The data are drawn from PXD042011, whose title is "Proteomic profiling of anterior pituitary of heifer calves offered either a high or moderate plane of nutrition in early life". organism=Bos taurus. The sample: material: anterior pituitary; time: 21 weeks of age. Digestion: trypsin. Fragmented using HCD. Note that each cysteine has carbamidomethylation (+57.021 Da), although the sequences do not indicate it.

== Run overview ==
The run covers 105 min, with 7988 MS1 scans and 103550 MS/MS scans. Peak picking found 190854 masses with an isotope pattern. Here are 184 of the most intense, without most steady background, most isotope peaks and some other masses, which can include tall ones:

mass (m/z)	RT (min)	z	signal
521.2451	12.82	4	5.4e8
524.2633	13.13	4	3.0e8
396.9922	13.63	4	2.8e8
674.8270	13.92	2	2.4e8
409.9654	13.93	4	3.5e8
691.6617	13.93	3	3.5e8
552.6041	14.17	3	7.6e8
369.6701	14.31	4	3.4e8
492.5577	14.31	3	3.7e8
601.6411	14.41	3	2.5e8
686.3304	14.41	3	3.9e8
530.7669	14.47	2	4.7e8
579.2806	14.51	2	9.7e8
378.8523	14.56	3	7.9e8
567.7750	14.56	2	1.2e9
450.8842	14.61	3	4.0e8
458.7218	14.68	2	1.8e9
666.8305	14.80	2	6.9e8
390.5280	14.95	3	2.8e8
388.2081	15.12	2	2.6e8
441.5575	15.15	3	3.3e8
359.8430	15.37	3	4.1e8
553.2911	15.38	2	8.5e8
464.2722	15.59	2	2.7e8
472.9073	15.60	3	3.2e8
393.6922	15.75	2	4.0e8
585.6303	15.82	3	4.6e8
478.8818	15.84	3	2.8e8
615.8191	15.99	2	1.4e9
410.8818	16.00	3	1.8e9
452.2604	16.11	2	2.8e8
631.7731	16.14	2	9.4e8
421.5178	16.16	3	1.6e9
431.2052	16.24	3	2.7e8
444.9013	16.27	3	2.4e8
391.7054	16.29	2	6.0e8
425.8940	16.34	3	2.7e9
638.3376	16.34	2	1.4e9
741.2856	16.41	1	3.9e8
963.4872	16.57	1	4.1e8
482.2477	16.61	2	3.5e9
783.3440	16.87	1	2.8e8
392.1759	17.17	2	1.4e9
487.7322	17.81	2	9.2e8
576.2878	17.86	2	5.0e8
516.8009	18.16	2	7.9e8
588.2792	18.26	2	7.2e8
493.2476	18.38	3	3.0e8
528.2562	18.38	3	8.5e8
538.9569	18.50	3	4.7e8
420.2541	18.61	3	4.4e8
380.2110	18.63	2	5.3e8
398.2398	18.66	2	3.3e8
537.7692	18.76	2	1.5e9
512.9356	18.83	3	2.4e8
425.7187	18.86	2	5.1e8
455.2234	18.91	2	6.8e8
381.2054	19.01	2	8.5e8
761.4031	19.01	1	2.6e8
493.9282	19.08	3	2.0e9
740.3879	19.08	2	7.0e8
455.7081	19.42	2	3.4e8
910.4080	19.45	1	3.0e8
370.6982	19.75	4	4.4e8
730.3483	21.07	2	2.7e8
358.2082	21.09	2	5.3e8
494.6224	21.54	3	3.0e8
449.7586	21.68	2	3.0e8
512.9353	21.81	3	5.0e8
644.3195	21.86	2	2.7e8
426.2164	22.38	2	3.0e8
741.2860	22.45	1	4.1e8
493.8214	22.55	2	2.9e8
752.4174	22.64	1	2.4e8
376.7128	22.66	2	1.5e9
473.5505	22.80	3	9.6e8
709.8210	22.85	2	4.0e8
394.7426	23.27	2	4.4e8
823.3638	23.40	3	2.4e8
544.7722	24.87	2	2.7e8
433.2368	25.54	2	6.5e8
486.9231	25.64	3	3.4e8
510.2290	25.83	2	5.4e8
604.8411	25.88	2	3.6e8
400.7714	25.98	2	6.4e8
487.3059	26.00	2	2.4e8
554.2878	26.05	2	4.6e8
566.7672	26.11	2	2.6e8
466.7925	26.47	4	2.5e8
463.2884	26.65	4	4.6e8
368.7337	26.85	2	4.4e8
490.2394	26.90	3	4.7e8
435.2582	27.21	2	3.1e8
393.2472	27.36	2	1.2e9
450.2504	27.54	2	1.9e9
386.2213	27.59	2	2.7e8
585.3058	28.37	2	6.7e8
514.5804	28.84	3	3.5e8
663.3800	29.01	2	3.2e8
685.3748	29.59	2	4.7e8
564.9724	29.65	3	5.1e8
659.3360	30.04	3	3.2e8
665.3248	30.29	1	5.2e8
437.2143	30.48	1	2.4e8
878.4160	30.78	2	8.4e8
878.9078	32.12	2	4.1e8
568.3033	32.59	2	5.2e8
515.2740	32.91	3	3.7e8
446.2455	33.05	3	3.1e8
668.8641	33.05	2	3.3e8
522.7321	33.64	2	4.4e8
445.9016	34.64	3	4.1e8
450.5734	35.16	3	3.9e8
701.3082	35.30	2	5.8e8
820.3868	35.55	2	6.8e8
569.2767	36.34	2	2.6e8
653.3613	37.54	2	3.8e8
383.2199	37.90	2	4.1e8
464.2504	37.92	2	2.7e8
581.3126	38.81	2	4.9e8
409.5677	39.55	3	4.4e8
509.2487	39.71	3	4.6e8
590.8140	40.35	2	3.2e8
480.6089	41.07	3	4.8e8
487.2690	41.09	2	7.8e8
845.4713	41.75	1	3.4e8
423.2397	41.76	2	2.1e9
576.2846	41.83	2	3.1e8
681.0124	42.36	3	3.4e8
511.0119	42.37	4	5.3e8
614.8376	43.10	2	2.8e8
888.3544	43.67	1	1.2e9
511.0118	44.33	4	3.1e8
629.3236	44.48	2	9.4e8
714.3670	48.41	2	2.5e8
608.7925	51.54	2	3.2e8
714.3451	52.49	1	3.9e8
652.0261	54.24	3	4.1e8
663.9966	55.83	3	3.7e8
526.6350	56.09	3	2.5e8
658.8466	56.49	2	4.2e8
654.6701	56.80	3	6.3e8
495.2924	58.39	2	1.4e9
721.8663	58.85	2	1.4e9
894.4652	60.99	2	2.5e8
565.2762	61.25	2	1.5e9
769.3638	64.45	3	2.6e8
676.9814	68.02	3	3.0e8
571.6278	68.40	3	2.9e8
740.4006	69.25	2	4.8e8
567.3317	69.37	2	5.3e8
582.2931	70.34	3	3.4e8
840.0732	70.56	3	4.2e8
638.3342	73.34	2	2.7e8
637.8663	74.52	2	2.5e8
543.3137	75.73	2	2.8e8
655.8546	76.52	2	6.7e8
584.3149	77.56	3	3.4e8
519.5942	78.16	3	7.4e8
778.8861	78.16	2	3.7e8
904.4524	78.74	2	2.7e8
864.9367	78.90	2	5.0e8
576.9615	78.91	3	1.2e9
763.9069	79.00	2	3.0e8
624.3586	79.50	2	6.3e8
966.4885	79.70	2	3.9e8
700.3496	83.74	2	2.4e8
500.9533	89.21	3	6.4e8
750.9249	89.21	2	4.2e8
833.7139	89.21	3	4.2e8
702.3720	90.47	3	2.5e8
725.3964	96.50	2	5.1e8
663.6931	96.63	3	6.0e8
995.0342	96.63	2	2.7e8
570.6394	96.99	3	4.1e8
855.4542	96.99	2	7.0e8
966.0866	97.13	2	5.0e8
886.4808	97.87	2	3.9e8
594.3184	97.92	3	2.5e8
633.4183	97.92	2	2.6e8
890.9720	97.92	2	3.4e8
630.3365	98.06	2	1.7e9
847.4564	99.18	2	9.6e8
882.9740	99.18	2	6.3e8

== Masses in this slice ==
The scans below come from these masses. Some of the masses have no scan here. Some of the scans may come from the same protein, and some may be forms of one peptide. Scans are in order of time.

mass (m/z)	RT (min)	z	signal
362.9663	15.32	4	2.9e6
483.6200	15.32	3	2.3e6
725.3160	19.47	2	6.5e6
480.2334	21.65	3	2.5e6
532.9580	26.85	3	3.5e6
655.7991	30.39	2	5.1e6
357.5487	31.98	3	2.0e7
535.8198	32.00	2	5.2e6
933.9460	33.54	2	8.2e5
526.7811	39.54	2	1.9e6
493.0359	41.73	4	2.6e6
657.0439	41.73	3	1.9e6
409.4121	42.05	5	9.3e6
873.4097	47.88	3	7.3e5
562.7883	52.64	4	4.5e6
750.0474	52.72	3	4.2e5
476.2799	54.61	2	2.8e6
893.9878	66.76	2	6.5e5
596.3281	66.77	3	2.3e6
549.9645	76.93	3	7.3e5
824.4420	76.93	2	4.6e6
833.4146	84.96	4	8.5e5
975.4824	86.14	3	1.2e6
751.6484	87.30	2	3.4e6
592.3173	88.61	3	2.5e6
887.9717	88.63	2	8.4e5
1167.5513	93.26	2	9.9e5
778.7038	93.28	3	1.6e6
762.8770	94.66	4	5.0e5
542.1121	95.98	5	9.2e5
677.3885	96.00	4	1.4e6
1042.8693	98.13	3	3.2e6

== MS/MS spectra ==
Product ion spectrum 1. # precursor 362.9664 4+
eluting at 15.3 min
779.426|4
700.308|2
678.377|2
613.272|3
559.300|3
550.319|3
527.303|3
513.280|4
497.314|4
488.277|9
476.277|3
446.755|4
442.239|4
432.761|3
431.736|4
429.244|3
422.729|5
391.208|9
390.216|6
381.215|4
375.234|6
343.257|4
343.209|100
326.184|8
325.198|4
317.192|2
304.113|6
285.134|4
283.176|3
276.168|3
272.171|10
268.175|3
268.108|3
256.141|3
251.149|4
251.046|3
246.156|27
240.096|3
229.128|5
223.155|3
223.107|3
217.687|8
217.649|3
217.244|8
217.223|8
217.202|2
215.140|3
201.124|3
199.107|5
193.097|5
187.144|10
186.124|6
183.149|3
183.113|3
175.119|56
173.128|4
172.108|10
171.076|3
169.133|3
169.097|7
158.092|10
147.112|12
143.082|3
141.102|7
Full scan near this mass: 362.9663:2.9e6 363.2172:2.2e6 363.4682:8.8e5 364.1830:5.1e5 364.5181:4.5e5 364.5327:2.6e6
Proposed peptides:
1. KRHQQTITIPAR	99%
Protein: Complement C3 (C3, Q2UVX4)
Annotated peaks:
343.21,y3
175.12,y1
246.16,y2
158.09,y1-NH3
187.14,internal TI-CO
172.11,y3^2
488.28,b8-H2O^2
326.18,y3-NH3
141.10,internal PA-CO
169.10,internal PA
390.22,b6^2
229.13,y2-NH3
381.22,b6-H2O^2
446.76,b7^2
325.20,y3-H2O
779.43,b6
268.18,b2-NH3
550.32,b4
215.14,internal TI
678.38,b5

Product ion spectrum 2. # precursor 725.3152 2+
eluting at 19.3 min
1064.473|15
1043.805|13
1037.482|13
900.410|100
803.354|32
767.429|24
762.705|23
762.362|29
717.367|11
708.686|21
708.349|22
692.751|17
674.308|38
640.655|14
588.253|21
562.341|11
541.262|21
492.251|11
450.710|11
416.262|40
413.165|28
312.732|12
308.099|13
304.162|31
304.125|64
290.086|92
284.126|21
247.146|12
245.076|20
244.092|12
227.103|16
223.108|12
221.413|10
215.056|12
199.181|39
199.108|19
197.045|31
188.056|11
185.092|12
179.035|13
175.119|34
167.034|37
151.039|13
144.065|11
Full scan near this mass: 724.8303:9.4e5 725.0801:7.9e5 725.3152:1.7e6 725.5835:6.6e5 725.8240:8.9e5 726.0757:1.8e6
Proposed peptides: unidentified

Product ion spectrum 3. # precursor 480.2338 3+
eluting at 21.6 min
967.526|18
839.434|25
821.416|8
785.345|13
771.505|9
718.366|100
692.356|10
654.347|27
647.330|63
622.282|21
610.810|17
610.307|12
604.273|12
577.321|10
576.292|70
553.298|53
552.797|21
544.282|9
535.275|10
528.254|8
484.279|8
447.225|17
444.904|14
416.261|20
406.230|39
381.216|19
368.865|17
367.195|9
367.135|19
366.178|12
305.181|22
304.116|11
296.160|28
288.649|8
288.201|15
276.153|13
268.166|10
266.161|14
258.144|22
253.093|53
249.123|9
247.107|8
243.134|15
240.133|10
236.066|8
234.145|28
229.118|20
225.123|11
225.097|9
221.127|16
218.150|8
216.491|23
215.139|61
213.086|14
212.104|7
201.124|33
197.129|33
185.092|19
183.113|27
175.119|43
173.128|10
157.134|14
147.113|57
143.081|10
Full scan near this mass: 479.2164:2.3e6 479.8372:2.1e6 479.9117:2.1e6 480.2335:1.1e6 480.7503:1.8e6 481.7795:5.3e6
Proposed peptides:
1. KQYDSYTFTASK	99%
Protein: Transmembrane emp24 domain-containing protein 7 (TMED7, A4IFT6)
Annotated peaks:
147.11,y1
553.30,y5
406.23,y4
234.15,y2
654.35,y6
305.18,y3
622.28,b5
785.35,b6
604.27,b5-H2O
240.13,b2-NH3

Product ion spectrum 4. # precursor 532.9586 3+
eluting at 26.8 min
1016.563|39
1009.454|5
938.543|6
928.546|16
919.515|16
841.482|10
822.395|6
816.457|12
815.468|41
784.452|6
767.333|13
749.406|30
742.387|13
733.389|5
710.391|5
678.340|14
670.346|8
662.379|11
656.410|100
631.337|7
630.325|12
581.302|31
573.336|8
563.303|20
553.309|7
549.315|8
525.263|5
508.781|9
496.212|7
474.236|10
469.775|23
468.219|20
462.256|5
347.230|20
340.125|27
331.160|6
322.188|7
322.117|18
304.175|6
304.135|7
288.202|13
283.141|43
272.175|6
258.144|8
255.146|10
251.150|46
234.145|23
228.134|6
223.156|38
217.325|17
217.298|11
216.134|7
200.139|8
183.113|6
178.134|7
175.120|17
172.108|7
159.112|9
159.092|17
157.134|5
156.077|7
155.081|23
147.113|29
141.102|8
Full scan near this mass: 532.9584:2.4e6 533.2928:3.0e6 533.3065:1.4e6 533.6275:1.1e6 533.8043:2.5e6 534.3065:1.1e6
Proposed peptides:
1. IKSDHPGISVTDLSK	99%
Protein: FACT complex subunit SSRP1 (SSRP1, A0A3Q1MNI4)
Annotated peaks:
1016.56,y10
581.30,b5
749.41,y7
147.11,y1
340.13,internal SDH
234.15,y2
563.30,y5
347.23,y3
468.22,internal KSDH
322.12,internal SDH-H2O
919.52,y9
678.34,y13^2
742.39,y14^2
662.38,y6
508.78,y10^2
258.14,internal GIS
216.13,y2-H2O
553.31,a5
331.16,internal KSD
733.39,y14-H2O^2
462.26,y4
Apparently also in the isolation window: HLALNLQEK/2 at m/z 533.31, with b2 251.15, b3 322.19, b5 549.32, y5 631.34, y8 928.55

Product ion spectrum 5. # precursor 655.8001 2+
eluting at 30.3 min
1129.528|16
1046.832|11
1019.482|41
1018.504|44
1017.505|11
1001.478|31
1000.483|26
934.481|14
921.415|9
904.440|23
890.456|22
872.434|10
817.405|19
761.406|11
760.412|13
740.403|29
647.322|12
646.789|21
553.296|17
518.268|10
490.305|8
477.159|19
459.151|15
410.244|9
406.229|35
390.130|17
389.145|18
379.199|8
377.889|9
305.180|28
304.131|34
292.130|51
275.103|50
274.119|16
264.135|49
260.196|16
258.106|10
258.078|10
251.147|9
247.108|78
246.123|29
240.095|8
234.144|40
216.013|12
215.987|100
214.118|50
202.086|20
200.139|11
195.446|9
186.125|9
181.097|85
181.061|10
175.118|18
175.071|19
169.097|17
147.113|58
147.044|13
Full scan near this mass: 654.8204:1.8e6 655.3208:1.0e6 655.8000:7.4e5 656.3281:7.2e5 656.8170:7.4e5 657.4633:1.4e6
Compared with scan 3, this peptide measures about 128.09 Da lighter. Recurring here: scan 3's y1, y2, y3, y4 and y5.
Proposed peptides:
1. QYDSYTFTASK	99%
Protein: Transmembrane emp24 domain-containing protein 7 (TMED7, A4IFT6)
Annotated peaks:
147.11,y1
292.13,b2
275.10,b2-NH3
264.14,a2
1019.48,y9
234.14,y2
406.23,y4
305.18,y3
904.44,y8
646.79,precursor-H2O^2
477.16,b4-NH3
817.41,y7
389.15,b3-H2O
390.13,b3-NH3
553.30,y5
274.12,b2-H2O

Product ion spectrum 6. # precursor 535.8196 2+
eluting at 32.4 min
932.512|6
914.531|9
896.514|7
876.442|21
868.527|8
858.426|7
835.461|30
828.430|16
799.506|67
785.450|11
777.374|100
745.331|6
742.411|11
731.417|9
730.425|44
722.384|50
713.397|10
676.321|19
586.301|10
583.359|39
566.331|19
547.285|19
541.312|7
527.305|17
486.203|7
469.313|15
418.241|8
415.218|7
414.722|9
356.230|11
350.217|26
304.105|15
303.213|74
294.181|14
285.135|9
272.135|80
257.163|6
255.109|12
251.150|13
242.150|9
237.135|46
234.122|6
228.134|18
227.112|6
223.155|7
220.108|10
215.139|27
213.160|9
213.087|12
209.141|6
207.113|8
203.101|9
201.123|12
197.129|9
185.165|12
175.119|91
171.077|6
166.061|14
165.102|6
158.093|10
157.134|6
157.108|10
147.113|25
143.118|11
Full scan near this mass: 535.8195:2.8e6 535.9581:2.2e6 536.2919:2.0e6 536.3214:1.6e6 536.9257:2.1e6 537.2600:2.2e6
Proposed peptides:
1. RDPLTITVR	90%
Protein: Complement C3 (C3, Q2UVX4)
Annotated peaks:
175.12,y1
272.14,b2
799.51,y7
527.31,precursor-NH3^2
255.11,b2-NH3
157.11,y1-H2O
158.09,y1-NH3
914.53,y8
868.53,a8
896.51,b8
257.16,y2-NH3
Apparently also in the isolation window: KGVAINFVTEEDKR/3 at m/z 535.96, with y2 303.21, b4 356.23, y3 418.24, b5 469.31, y4 547.29, b6 583.36, b7 730.43, y6 777.37, y7 876.44

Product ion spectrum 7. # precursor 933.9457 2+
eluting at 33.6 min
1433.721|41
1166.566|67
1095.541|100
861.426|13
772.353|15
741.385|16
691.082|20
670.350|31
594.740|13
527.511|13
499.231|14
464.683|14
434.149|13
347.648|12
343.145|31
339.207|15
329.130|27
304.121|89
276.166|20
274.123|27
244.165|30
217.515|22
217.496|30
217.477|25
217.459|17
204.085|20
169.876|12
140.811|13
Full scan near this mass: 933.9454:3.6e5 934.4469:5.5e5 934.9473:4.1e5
Proposed peptides:
1. LCCPAVAPQEAPAPETR	90%
Protein: Zinc finger protein 428 (ZNF428, E1BJ55)
Annotated peaks:
1095.54,y10
1166.57,y11
1433.72,y14
670.35,y6
274.12,b2
276.17,y2
741.39,y7
772.35,b7
434.15,b3

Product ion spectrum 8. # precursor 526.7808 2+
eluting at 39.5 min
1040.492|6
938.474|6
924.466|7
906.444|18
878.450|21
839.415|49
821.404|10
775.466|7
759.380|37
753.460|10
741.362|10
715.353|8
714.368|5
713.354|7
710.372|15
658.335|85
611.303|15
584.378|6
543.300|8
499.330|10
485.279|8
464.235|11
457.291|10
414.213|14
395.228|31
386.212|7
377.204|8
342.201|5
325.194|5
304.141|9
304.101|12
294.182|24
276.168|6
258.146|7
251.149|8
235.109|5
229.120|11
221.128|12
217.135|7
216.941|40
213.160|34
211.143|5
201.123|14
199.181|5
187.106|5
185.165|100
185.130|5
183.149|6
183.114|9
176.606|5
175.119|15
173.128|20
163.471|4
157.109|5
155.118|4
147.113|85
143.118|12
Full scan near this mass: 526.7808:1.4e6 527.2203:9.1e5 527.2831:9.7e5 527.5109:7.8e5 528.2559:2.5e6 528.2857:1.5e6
Proposed peptides:
1. RCLLDTFK	95%
Protein: Integrin-linked kinase-associated serine/threonine phosphatase 2C (ILKAP, Q0IIF0)
Annotated peaks:
658.34,b5
147.11,y1
759.38,b6
395.23,y3
294.18,y2
878.45,y7-H2O
906.44,b7
741.36,b6-H2O
543.30,b4
276.17,y2-H2O
Apparently also in the isolation window: LVEVFSTEK/2 at m/z 526.29, with b2 213.16, b3 342.20, y3 377.20, y4 464.24, y5 611.30, y6 710.37, y7 839.42, y8 938.47

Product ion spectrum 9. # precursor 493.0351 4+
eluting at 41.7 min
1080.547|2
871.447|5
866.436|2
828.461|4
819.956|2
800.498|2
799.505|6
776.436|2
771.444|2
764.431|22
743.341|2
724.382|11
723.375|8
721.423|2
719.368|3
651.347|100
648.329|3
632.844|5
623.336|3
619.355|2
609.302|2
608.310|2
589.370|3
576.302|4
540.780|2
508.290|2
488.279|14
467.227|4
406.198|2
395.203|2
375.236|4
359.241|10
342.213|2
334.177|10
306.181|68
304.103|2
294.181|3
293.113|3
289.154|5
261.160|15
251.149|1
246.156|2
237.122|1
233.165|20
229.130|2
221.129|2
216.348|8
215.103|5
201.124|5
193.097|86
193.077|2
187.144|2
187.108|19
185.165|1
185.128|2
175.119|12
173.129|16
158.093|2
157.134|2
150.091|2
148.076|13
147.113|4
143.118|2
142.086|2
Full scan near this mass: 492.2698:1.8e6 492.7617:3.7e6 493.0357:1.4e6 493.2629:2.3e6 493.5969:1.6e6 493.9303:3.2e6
Proposed peptides:
1. LSINTQNKRDPLTITVR	90%
Protein: Complement C3 (C3, Q2UVX4)
Annotated peaks:
173.13,a2
175.12,y1
799.51,y7
201.12,b2
375.24,y3
828.46,y14^2
589.37,y5
158.09,y1-NH3
771.44,y13^2
619.36,y16^3
819.96,y14-NH3^2

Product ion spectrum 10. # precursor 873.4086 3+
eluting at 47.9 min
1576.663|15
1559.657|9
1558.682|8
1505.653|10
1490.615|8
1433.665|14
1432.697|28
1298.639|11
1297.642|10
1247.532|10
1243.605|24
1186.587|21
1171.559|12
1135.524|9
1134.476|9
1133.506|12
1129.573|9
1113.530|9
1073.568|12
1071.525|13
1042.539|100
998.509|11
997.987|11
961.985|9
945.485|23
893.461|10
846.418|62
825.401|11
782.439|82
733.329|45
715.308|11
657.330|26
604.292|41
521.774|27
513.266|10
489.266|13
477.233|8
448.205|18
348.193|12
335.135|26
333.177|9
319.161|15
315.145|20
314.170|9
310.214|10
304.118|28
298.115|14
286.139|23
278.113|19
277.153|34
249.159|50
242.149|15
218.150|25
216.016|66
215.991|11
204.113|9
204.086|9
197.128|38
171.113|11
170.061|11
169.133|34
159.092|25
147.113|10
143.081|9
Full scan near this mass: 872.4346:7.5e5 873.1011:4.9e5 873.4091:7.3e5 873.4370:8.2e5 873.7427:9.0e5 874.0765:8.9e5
Proposed peptides:
1. LGDANNFHYTNQGGSPVIEGVDDAK	99%
Protein: Unconventional myosin-Va (MYO5A, G3MZH3)
Annotated peaks:
1042.54,y10
846.42,y8
733.33,y7
604.29,y6
521.77,y10^2
218.15,y2
1243.61,y13
286.14,b3
945.49,y9
1186.59,y12
448.21,y4
1576.66,b15
1133.51,b10
715.31,b7-NH3
171.11,b2
1247.53,b11
310.21,internal PVI
147.11,y1
513.27,y10-NH3^2
1129.57,y11
333.18,y3
1559.66,b15-NH3
1558.68,b15-H2O

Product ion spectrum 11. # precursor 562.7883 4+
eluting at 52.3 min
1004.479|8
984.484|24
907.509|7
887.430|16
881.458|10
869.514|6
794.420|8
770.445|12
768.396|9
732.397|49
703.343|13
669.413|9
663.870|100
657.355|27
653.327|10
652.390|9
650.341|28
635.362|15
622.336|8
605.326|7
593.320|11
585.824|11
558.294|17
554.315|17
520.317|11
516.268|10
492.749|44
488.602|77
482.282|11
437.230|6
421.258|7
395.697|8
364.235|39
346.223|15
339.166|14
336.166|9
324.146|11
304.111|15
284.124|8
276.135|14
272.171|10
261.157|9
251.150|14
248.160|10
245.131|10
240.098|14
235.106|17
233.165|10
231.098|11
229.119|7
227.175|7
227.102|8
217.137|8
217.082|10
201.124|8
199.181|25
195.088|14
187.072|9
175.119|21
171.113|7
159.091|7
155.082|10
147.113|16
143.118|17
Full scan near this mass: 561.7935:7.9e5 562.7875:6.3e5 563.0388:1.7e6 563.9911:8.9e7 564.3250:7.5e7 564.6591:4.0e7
Proposed peptides:
1. WHLGVGPEGAFLPPHHGFHR	99%
Protein: Arylsulfatase A (ARSA, Q08DD1)
Annotated peaks:
492.75,y8^2
650.34,b6
984.48,y8
175.12,y1
887.43,y7
276.14,internal GAF
593.32,b5
324.15,b2
653.33,y5
516.27,y4
284.12,internal GPE
395.70,y6^2
159.09,immonium W
437.23,b3

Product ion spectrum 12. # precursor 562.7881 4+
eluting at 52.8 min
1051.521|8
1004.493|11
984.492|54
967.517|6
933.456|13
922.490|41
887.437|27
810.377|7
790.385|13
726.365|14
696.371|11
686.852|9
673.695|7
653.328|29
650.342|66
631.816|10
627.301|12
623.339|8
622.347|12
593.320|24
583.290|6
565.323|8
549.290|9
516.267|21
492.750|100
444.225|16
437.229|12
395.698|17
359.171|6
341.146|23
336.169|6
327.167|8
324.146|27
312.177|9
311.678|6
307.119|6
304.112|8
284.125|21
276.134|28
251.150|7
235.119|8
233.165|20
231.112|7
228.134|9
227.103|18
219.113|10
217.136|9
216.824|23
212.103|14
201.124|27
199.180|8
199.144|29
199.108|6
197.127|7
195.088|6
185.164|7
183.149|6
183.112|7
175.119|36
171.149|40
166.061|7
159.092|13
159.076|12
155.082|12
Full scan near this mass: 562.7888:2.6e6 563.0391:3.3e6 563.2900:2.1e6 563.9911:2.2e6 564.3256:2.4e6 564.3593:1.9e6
Same precursor as scan 11. Recurring here: that scan's b6, y1, y4, y5, y6^2, y7, y8 and y8^2.
Proposed peptides:
1. WHLGVGPEGAFLPPHHGFHR	99%
Protein: Arylsulfatase A (ARSA, Q08DD1)
Annotated peaks:
492.75,y8^2
650.34,b6
984.49,y8
175.12,y1
653.33,y5
276.13,internal GAF
324.15,b2
887.44,y7
593.32,b5
341.15,internal GPEG
284.13,internal GPE
516.27,y4
227.10,internal PE
395.70,y6^2
444.23,y7^2
790.39,y6
933.46,b9
159.09,immonium W
437.23,b3
622.35,a6
155.08,internal GP
1004.49,b10
219.11,internal AF
549.29,y9^2
686.85,y12^2
312.18,y2
235.12,internal PH
565.32,a5
327.17,y5^2
251.15,internal HL
199.11,internal PE-CO
195.09,internal HG

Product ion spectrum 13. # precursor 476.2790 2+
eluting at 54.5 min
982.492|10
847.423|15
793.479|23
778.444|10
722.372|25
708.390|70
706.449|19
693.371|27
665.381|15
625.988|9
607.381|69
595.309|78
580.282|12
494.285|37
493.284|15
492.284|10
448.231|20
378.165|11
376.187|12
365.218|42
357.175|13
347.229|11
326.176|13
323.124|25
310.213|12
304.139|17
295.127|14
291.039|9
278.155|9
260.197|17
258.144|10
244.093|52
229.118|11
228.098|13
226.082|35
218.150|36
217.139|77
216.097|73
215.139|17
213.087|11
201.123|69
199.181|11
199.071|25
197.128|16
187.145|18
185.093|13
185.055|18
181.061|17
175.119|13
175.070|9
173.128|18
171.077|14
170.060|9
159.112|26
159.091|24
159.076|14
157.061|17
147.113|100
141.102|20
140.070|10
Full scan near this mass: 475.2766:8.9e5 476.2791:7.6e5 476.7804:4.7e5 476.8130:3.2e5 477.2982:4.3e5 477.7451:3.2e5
Proposed peptides:
1. ASSVIFSLK	99%
Protein: Integrin-linked kinase-associated serine/threonine phosphatase 2C (ILKAP, Q0IIF0)
Annotated peaks:
147.11,y1
607.38,y5
793.48,y7
706.45,y6
260.20,y2
159.08,b2
228.10,b3-H2O
347.23,y3

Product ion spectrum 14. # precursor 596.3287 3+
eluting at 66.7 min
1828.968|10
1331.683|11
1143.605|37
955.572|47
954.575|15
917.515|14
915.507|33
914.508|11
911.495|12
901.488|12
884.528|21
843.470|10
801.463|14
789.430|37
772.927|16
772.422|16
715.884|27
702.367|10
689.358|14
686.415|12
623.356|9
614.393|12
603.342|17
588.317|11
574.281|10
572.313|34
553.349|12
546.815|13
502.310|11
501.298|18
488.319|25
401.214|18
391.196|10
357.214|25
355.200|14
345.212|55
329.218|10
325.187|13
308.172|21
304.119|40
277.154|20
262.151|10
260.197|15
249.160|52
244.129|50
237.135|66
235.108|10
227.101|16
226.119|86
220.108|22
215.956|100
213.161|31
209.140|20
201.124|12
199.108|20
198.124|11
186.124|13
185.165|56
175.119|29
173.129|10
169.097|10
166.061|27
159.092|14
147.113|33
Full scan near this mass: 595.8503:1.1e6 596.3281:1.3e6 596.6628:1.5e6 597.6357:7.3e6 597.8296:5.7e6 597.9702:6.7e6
Proposed peptides:
1. GSVIVSTPEKWDILSR	99%
Protein: U5 small nuclear ribonucleoprotein 200 kDa helicase (SNRNP200, E1BH78)
Annotated peaks:
226.12,b3-H2O
244.13,b3
789.43,y6
1143.61,y9
572.31,y9^2
175.12,y1
715.88,y12^2
357.21,b4
488.32,y4
603.34,y5
772.93,y13^2+i
772.42,y13^2
355.20,internal PEK
917.52,y7
159.09,immonium W
1331.68,y11
329.22,a4
262.15,y2

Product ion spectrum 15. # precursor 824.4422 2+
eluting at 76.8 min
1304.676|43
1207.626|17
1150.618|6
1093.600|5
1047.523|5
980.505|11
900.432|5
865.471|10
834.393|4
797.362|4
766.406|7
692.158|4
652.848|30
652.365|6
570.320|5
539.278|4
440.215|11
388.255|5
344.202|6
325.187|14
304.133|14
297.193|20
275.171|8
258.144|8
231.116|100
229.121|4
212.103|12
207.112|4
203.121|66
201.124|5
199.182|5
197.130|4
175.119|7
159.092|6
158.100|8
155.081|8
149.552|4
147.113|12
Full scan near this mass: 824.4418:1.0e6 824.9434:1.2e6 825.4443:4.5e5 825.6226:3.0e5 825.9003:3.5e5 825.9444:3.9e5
Proposed peptides:
1. MVIPGGIDVNTYLQK	99%
Protein: Dihydropyrimidinase-related protein 1 (CRMP1, A0AAA9TEG5)
Annotated peaks:
231.12,b2
203.12,a2
1304.68,y12
652.85,y12^2
1207.63,y11
325.19,internal IPGG
147.11,y1
212.10,internal PGG
980.51,y8
440.22,internal PGGID
865.47,y7
155.08,internal PG
275.17,y2
258.14,y2-NH3
766.41,y6
652.37,y5
1150.62,y10
344.20,b3
388.26,y3
1093.60,y9

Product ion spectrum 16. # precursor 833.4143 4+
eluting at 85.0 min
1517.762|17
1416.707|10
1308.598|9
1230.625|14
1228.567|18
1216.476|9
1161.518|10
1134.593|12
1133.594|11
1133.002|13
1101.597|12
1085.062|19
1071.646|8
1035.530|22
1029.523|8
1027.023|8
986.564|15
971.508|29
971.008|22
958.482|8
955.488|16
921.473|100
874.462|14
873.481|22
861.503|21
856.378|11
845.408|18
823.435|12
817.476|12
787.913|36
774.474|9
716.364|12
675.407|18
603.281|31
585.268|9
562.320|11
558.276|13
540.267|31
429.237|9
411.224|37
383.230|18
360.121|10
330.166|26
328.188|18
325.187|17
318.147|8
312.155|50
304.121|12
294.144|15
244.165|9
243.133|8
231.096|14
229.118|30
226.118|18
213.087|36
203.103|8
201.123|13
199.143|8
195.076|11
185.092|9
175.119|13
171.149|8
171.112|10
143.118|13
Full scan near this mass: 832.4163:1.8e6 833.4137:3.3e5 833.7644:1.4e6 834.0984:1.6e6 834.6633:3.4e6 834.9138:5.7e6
Proposed peptides:
1. MFKGPDQDIEFIYTAPSSAVCGVSLDIGGKK	60%
Protein: Metalloproteinase inhibitor 2 (TIMP2, A0ABI0P2H3), if the peptide is right
Annotated peaks:
787.91,y16^2
1517.76,y29-H2O^2
955.49,y19^2
1134.59,y11+i
817.48,y8
823.44,y17^2
1133.59,y11
1161.52,b10
1308.60,b11
Apparently also in the isolation window: IREYFGEFGEIEAIELPM[+15.9949]DPK/3 at m/z 833.74, with y2 244.17, y5 603.28, y6 716.36, y7 845.41, y9 1029.52, b10 1228.57

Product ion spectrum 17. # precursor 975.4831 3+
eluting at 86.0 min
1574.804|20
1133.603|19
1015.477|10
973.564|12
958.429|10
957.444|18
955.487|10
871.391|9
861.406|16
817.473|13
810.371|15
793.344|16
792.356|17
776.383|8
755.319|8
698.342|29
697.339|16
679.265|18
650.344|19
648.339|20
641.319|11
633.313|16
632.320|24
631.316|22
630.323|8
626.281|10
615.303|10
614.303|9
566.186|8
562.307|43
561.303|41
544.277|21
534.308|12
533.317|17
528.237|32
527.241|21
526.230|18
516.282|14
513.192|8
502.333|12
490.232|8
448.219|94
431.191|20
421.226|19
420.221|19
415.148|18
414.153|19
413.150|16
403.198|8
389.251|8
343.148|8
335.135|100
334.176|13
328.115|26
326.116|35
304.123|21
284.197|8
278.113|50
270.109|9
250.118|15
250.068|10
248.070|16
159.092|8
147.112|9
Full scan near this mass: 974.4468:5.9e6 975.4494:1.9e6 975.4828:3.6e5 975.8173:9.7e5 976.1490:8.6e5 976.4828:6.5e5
Proposed peptides:
1. GPDQDIEFIYTAPSSAVCGVSLDIGGKK	90%
Protein: Metalloproteinase inhibitor 2 (TIMP2, A0ABI0P2H3)
Annotated peaks:
1574.80,y16
1133.60,y11
817.47,y8
973.56,y10
502.33,y5
626.28,b6
955.49,y19^2
1015.48,b9
270.11,b3
147.11,y1
389.25,y4
755.32,b7
513.19,b5

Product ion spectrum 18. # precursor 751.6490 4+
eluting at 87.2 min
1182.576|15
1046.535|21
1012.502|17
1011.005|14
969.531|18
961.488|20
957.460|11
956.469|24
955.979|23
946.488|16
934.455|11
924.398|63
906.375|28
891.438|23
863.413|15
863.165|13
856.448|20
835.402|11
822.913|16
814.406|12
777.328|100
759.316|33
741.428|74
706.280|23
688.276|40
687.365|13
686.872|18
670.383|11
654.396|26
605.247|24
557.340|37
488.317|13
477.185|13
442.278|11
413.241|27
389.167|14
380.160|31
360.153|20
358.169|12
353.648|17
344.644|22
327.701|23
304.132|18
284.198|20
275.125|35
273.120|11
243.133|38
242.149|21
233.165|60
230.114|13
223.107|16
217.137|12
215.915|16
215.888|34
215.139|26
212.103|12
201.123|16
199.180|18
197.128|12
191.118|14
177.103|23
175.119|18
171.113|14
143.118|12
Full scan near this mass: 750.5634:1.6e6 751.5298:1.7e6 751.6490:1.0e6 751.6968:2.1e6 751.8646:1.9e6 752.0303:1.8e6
Proposed peptides:
1. GLIEIISNAAEYENIPIRHHEDSLLR picked at isotope +1	90%
Protein: U5 small nuclear ribonucleoprotein 200 kDa helicase (SNRNP200, E1BH78)
Annotated peaks:
413.24,b4
1046.54,y17^2
284.20,b3
856.45,y14-NH3^2
175.12,y1
686.87,y11^2
946.49,y15^2
1182.58,y20^2
1011.01,y16^2
171.11,b2
488.32,y4
143.12,a2

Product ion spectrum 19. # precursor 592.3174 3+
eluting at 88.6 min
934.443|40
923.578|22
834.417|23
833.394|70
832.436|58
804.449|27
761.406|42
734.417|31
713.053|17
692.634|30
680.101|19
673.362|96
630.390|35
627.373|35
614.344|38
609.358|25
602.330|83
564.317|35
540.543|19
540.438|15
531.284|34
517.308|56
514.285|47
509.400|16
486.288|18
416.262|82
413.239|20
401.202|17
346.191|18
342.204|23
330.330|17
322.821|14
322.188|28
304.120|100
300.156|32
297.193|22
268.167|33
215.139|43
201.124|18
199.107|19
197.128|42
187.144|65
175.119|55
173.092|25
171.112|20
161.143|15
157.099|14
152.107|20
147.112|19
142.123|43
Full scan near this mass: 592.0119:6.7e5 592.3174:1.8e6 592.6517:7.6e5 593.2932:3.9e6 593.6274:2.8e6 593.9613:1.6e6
Proposed peptides:
1. LTAIDILTTCAADIQR	99%
Protein: U5 small nuclear ribonucleoprotein 200 kDa helicase (SNRNP200, E1BH78)
Annotated peaks:
673.36,y6
602.33,y5
416.26,y3
833.39,y7
187.14,a2
175.12,y1
514.29,b5
215.14,b2
197.13,b2-H2O
934.44,y8
627.37,b6
531.28,y4
268.17,b3-H2O
300.16,internal AID
609.36,b6-H2O
173.09,internal TA
342.20,internal IDI
413.24,internal AIDI
401.20,internal TAID
Apparently also in the isolation window: RNPFVFAPTLLTVAAR/3 at m/z 591.68, with y5 517.31, b5 614.34, y6 630.39, b6 761.41

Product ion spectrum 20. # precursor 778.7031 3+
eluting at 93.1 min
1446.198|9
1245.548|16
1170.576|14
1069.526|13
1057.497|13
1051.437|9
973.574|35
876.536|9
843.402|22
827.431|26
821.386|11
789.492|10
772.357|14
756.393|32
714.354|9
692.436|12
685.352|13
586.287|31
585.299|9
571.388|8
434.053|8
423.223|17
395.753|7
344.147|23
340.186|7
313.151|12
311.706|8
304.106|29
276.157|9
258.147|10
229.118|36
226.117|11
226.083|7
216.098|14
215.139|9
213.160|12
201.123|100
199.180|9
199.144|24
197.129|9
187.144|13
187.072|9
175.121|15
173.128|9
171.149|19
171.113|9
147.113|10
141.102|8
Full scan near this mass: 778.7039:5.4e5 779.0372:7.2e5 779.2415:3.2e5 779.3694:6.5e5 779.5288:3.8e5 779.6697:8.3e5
Proposed peptides:
1. DLDPTNMTYITNQAAVYFEK	99%
Protein: Stress-induced-phosphoprotein 1 (STIP1, Q3ZBZ8)
Annotated peaks:
201.12,a2
229.12,b2
756.39,y6
586.29,y4
827.43,y7
344.15,b3
423.22,y3
216.10,internal TN
1170.58,y10
685.35,y5
1069.53,y9
187.14,internal IT-CO
313.15,internal PTN
258.15,y2-H2O
147.11,y1
171.11,internal AV
1051.44,b9
197.13,internal IT-H2O
215.14,internal IT
276.16,y2

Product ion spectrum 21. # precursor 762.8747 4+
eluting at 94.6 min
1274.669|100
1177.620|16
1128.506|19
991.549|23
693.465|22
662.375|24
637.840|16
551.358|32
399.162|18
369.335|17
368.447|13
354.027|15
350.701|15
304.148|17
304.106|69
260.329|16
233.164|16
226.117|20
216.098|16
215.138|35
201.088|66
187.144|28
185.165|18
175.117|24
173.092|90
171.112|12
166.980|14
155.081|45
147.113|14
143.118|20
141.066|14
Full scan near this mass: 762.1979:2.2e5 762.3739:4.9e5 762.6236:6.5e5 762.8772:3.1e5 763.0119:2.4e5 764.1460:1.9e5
Proposed peptides:
1. AEGNGNMHITLCDFIVPWDTLSATQKK picked at isotope +2	50%
2. AEGN[+0.9840]GNMHITLCDFIVPWDTLSATQKK picked at isotope +1	10%
Protein: Metalloproteinase inhibitor 2 (TIMP2, A0ABI0P2H3), if the peptide is right
Annotated peaks for the leading candidate:
1274.67,y11
173.09,a2
201.09,b2
215.14,internal IT
187.14,internal IT-CO
662.38,y6
991.55,y9
637.84,y11^2
1177.62,y10
147.11,y1

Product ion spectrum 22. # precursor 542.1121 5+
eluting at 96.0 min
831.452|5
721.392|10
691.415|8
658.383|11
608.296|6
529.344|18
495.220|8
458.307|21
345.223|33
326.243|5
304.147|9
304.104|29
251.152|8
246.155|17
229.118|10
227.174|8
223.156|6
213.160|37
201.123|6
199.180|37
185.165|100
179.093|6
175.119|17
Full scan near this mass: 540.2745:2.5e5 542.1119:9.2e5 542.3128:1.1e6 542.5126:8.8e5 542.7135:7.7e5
Proposed peptides:
1. LVILDEIHLLHDDRGPVLEALVAR	90%
Protein: U5 small nuclear ribonucleoprotein 200 kDa helicase (SNRNP200, E1BH78)
Annotated peaks:
185.17,a2
199.18,internal IL-CO
213.16,b2
345.22,y3
458.31,y4
529.34,y5
175.12,y1
246.16,y2
658.38,y6
229.12,internal LD
227.17,internal IL
495.22,internal DEIH
251.15,internal IH
201.12,internal LD-CO
223.16,internal IH-CO
326.24,b3

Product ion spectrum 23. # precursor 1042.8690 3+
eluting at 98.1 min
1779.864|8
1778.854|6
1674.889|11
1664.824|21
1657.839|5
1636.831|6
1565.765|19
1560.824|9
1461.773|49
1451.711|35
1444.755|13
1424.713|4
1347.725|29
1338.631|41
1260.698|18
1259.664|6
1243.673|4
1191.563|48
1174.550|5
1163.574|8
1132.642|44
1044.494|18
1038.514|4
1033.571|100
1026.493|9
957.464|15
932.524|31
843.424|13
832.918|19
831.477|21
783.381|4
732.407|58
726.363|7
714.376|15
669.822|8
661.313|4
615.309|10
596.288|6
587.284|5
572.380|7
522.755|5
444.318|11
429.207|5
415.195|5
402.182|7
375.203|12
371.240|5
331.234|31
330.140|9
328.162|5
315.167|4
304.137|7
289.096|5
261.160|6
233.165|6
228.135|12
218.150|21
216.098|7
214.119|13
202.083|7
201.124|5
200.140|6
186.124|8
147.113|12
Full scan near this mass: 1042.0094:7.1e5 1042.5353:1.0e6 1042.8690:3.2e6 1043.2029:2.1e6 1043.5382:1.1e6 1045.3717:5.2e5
Proposed peptides:
1. TLREDVENSFFLNVNSQVTTVCQILAK picked at isotope +1	99%
Protein: Palmitoyl-protein thioesterase 1 (PPT1, P45478)
Annotated peaks:
1033.57,y9
732.41,y6
1461.77,y13
1191.56,b10
1132.64,y10
1338.63,b11
1451.71,b12
932.52,y8
331.23,y3
1347.73,y12
831.48,y7
1664.82,b14
218.15,y2
1565.77,b13
832.92,b14^2
1260.70,y11
1044.49,b9
714.38,b6
957.46,b8
214.12,internal NV
1444.76,y13-NH3
843.42,b7
228.14,internal LN
375.20,internal FLN
147.11,y1
444.32,y4
1674.89,y15
615.31,b5
330.14,internal NSQ
1026.49,b9-H2O
1560.82,y14
669.82,b11^2
1779.86,b15+i
1163.57,a10
186.12,b3^2
402.18,internal CQI
202.08,internal NS
216.10,internal SQ
726.36,b12^2
572.38,y5
1778.85,b15
200.14,y2-H2O
1636.83,a14
233.17,internal FL-CO
596.29,b10^2
261.16,internal FL
429.21,internal VNSQ
371.24,b3
1174.55,b10-NH3
587.28,b10-H2O^2
1657.84,y15-NH3
201.12,y2-NH3
415.20,internal NVNS
522.76,b9^2
328.16,internal NVN
289.10,internal CQ
661.31,b11-NH3^2
783.38,b13^2
315.17,internal SQV
1038.51,b18-NH3^2
1243.67,y11-NH3

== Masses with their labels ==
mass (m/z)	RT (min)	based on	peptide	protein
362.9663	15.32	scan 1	KRHQQTITIPAR	C3
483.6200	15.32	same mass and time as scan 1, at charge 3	KRHQQTITIPAR	C3
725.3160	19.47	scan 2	no label	-
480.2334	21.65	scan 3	KQYDSYTFTASK	TMED7
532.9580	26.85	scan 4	IKSDHPGISVTDLSK	SSRP1
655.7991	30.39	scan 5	QYDSYTFTASK	TMED7
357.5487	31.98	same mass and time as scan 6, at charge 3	RDPLTITVR	C3
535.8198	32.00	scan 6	RDPLTITVR	C3
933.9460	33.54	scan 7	LCCPAVAPQEAPAPETR	ZNF428
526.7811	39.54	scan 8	RCLLDTFK	ILKAP
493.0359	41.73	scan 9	LSINTQNKRDPLTITVR	C3
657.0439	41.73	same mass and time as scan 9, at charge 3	LSINTQNKRDPLTITVR	C3
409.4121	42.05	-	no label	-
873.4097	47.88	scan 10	LGDANNFHYTNQGGSPVIEGVDDAK	MYO5A
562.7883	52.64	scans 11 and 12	WHLGVGPEGAFLPPHHGFHR	ARSA
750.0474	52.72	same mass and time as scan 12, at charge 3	WHLGVGPEGAFLPPHHGFHR	ARSA
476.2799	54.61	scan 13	ASSVIFSLK	ILKAP
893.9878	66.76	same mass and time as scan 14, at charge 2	GSVIVSTPEKWDILSR	SNRNP200
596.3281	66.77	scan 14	GSVIVSTPEKWDILSR	SNRNP200
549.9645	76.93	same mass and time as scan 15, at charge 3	MVIPGGIDVNTYLQK	CRMP1
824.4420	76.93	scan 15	MVIPGGIDVNTYLQK	CRMP1
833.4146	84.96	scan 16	MFKGPDQDIEFIYTAPSSAVCGVSLDIGGKK (uncertain)	TIMP2, if the peptide is right
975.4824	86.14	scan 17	GPDQDIEFIYTAPSSAVCGVSLDIGGKK	TIMP2
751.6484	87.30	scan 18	GLIEIISNAAEYENIPIRHHEDSLLR picked at isotope +1	SNRNP200
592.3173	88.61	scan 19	LTAIDILTTCAADIQR	SNRNP200
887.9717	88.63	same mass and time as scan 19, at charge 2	LTAIDILTTCAADIQR	SNRNP200
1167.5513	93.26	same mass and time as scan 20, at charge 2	DLDPTNMTYITNQAAVYFEK	STIP1
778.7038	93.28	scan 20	DLDPTNMTYITNQAAVYFEK	STIP1
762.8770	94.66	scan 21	AEGNGNMHITLCDFIVPWDTLSATQKK picked at isotope +2 (only a guess)	TIMP2, if the peptide is right
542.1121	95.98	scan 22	LVILDEIHLLHDDRGPVLEALVAR	SNRNP200
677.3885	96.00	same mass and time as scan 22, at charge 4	LVILDEIHLLHDDRGPVLEALVAR	SNRNP200
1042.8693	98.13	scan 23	TLREDVENSFFLNVNSQVTTVCQILAK picked at isotope +1	PPT1

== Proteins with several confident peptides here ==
- Scans 1, 6 and 9: 3 peptides of Complement C3 (C3, Q2UVX4). These scans cover residues 407-423 and 879-890 of its 1661 residues.
- Scans 3 and 5: 2 peptides of Transmembrane emp24 domain-containing protein 7 (TMED7, A4IFT6). These scans cover residues 92-103 of its 225 residues.
- Scans 8 and 13: 2 peptides of Integrin-linked kinase-associated serine/threonine phosphatase 2C (ILKAP, Q0IIF0). These scans cover residues 78-86 and 167-174 of its 370 residues.
- Scans 14, 18, 19 and 22: 4 peptides of U5 small nuclear ribonucleoprotein 200 kDa helicase (SNRNP200, E1BH78). These scans cover residues 611-634, 1422-1437, 1571-1586 and 1844-1869 of its 2136 residues.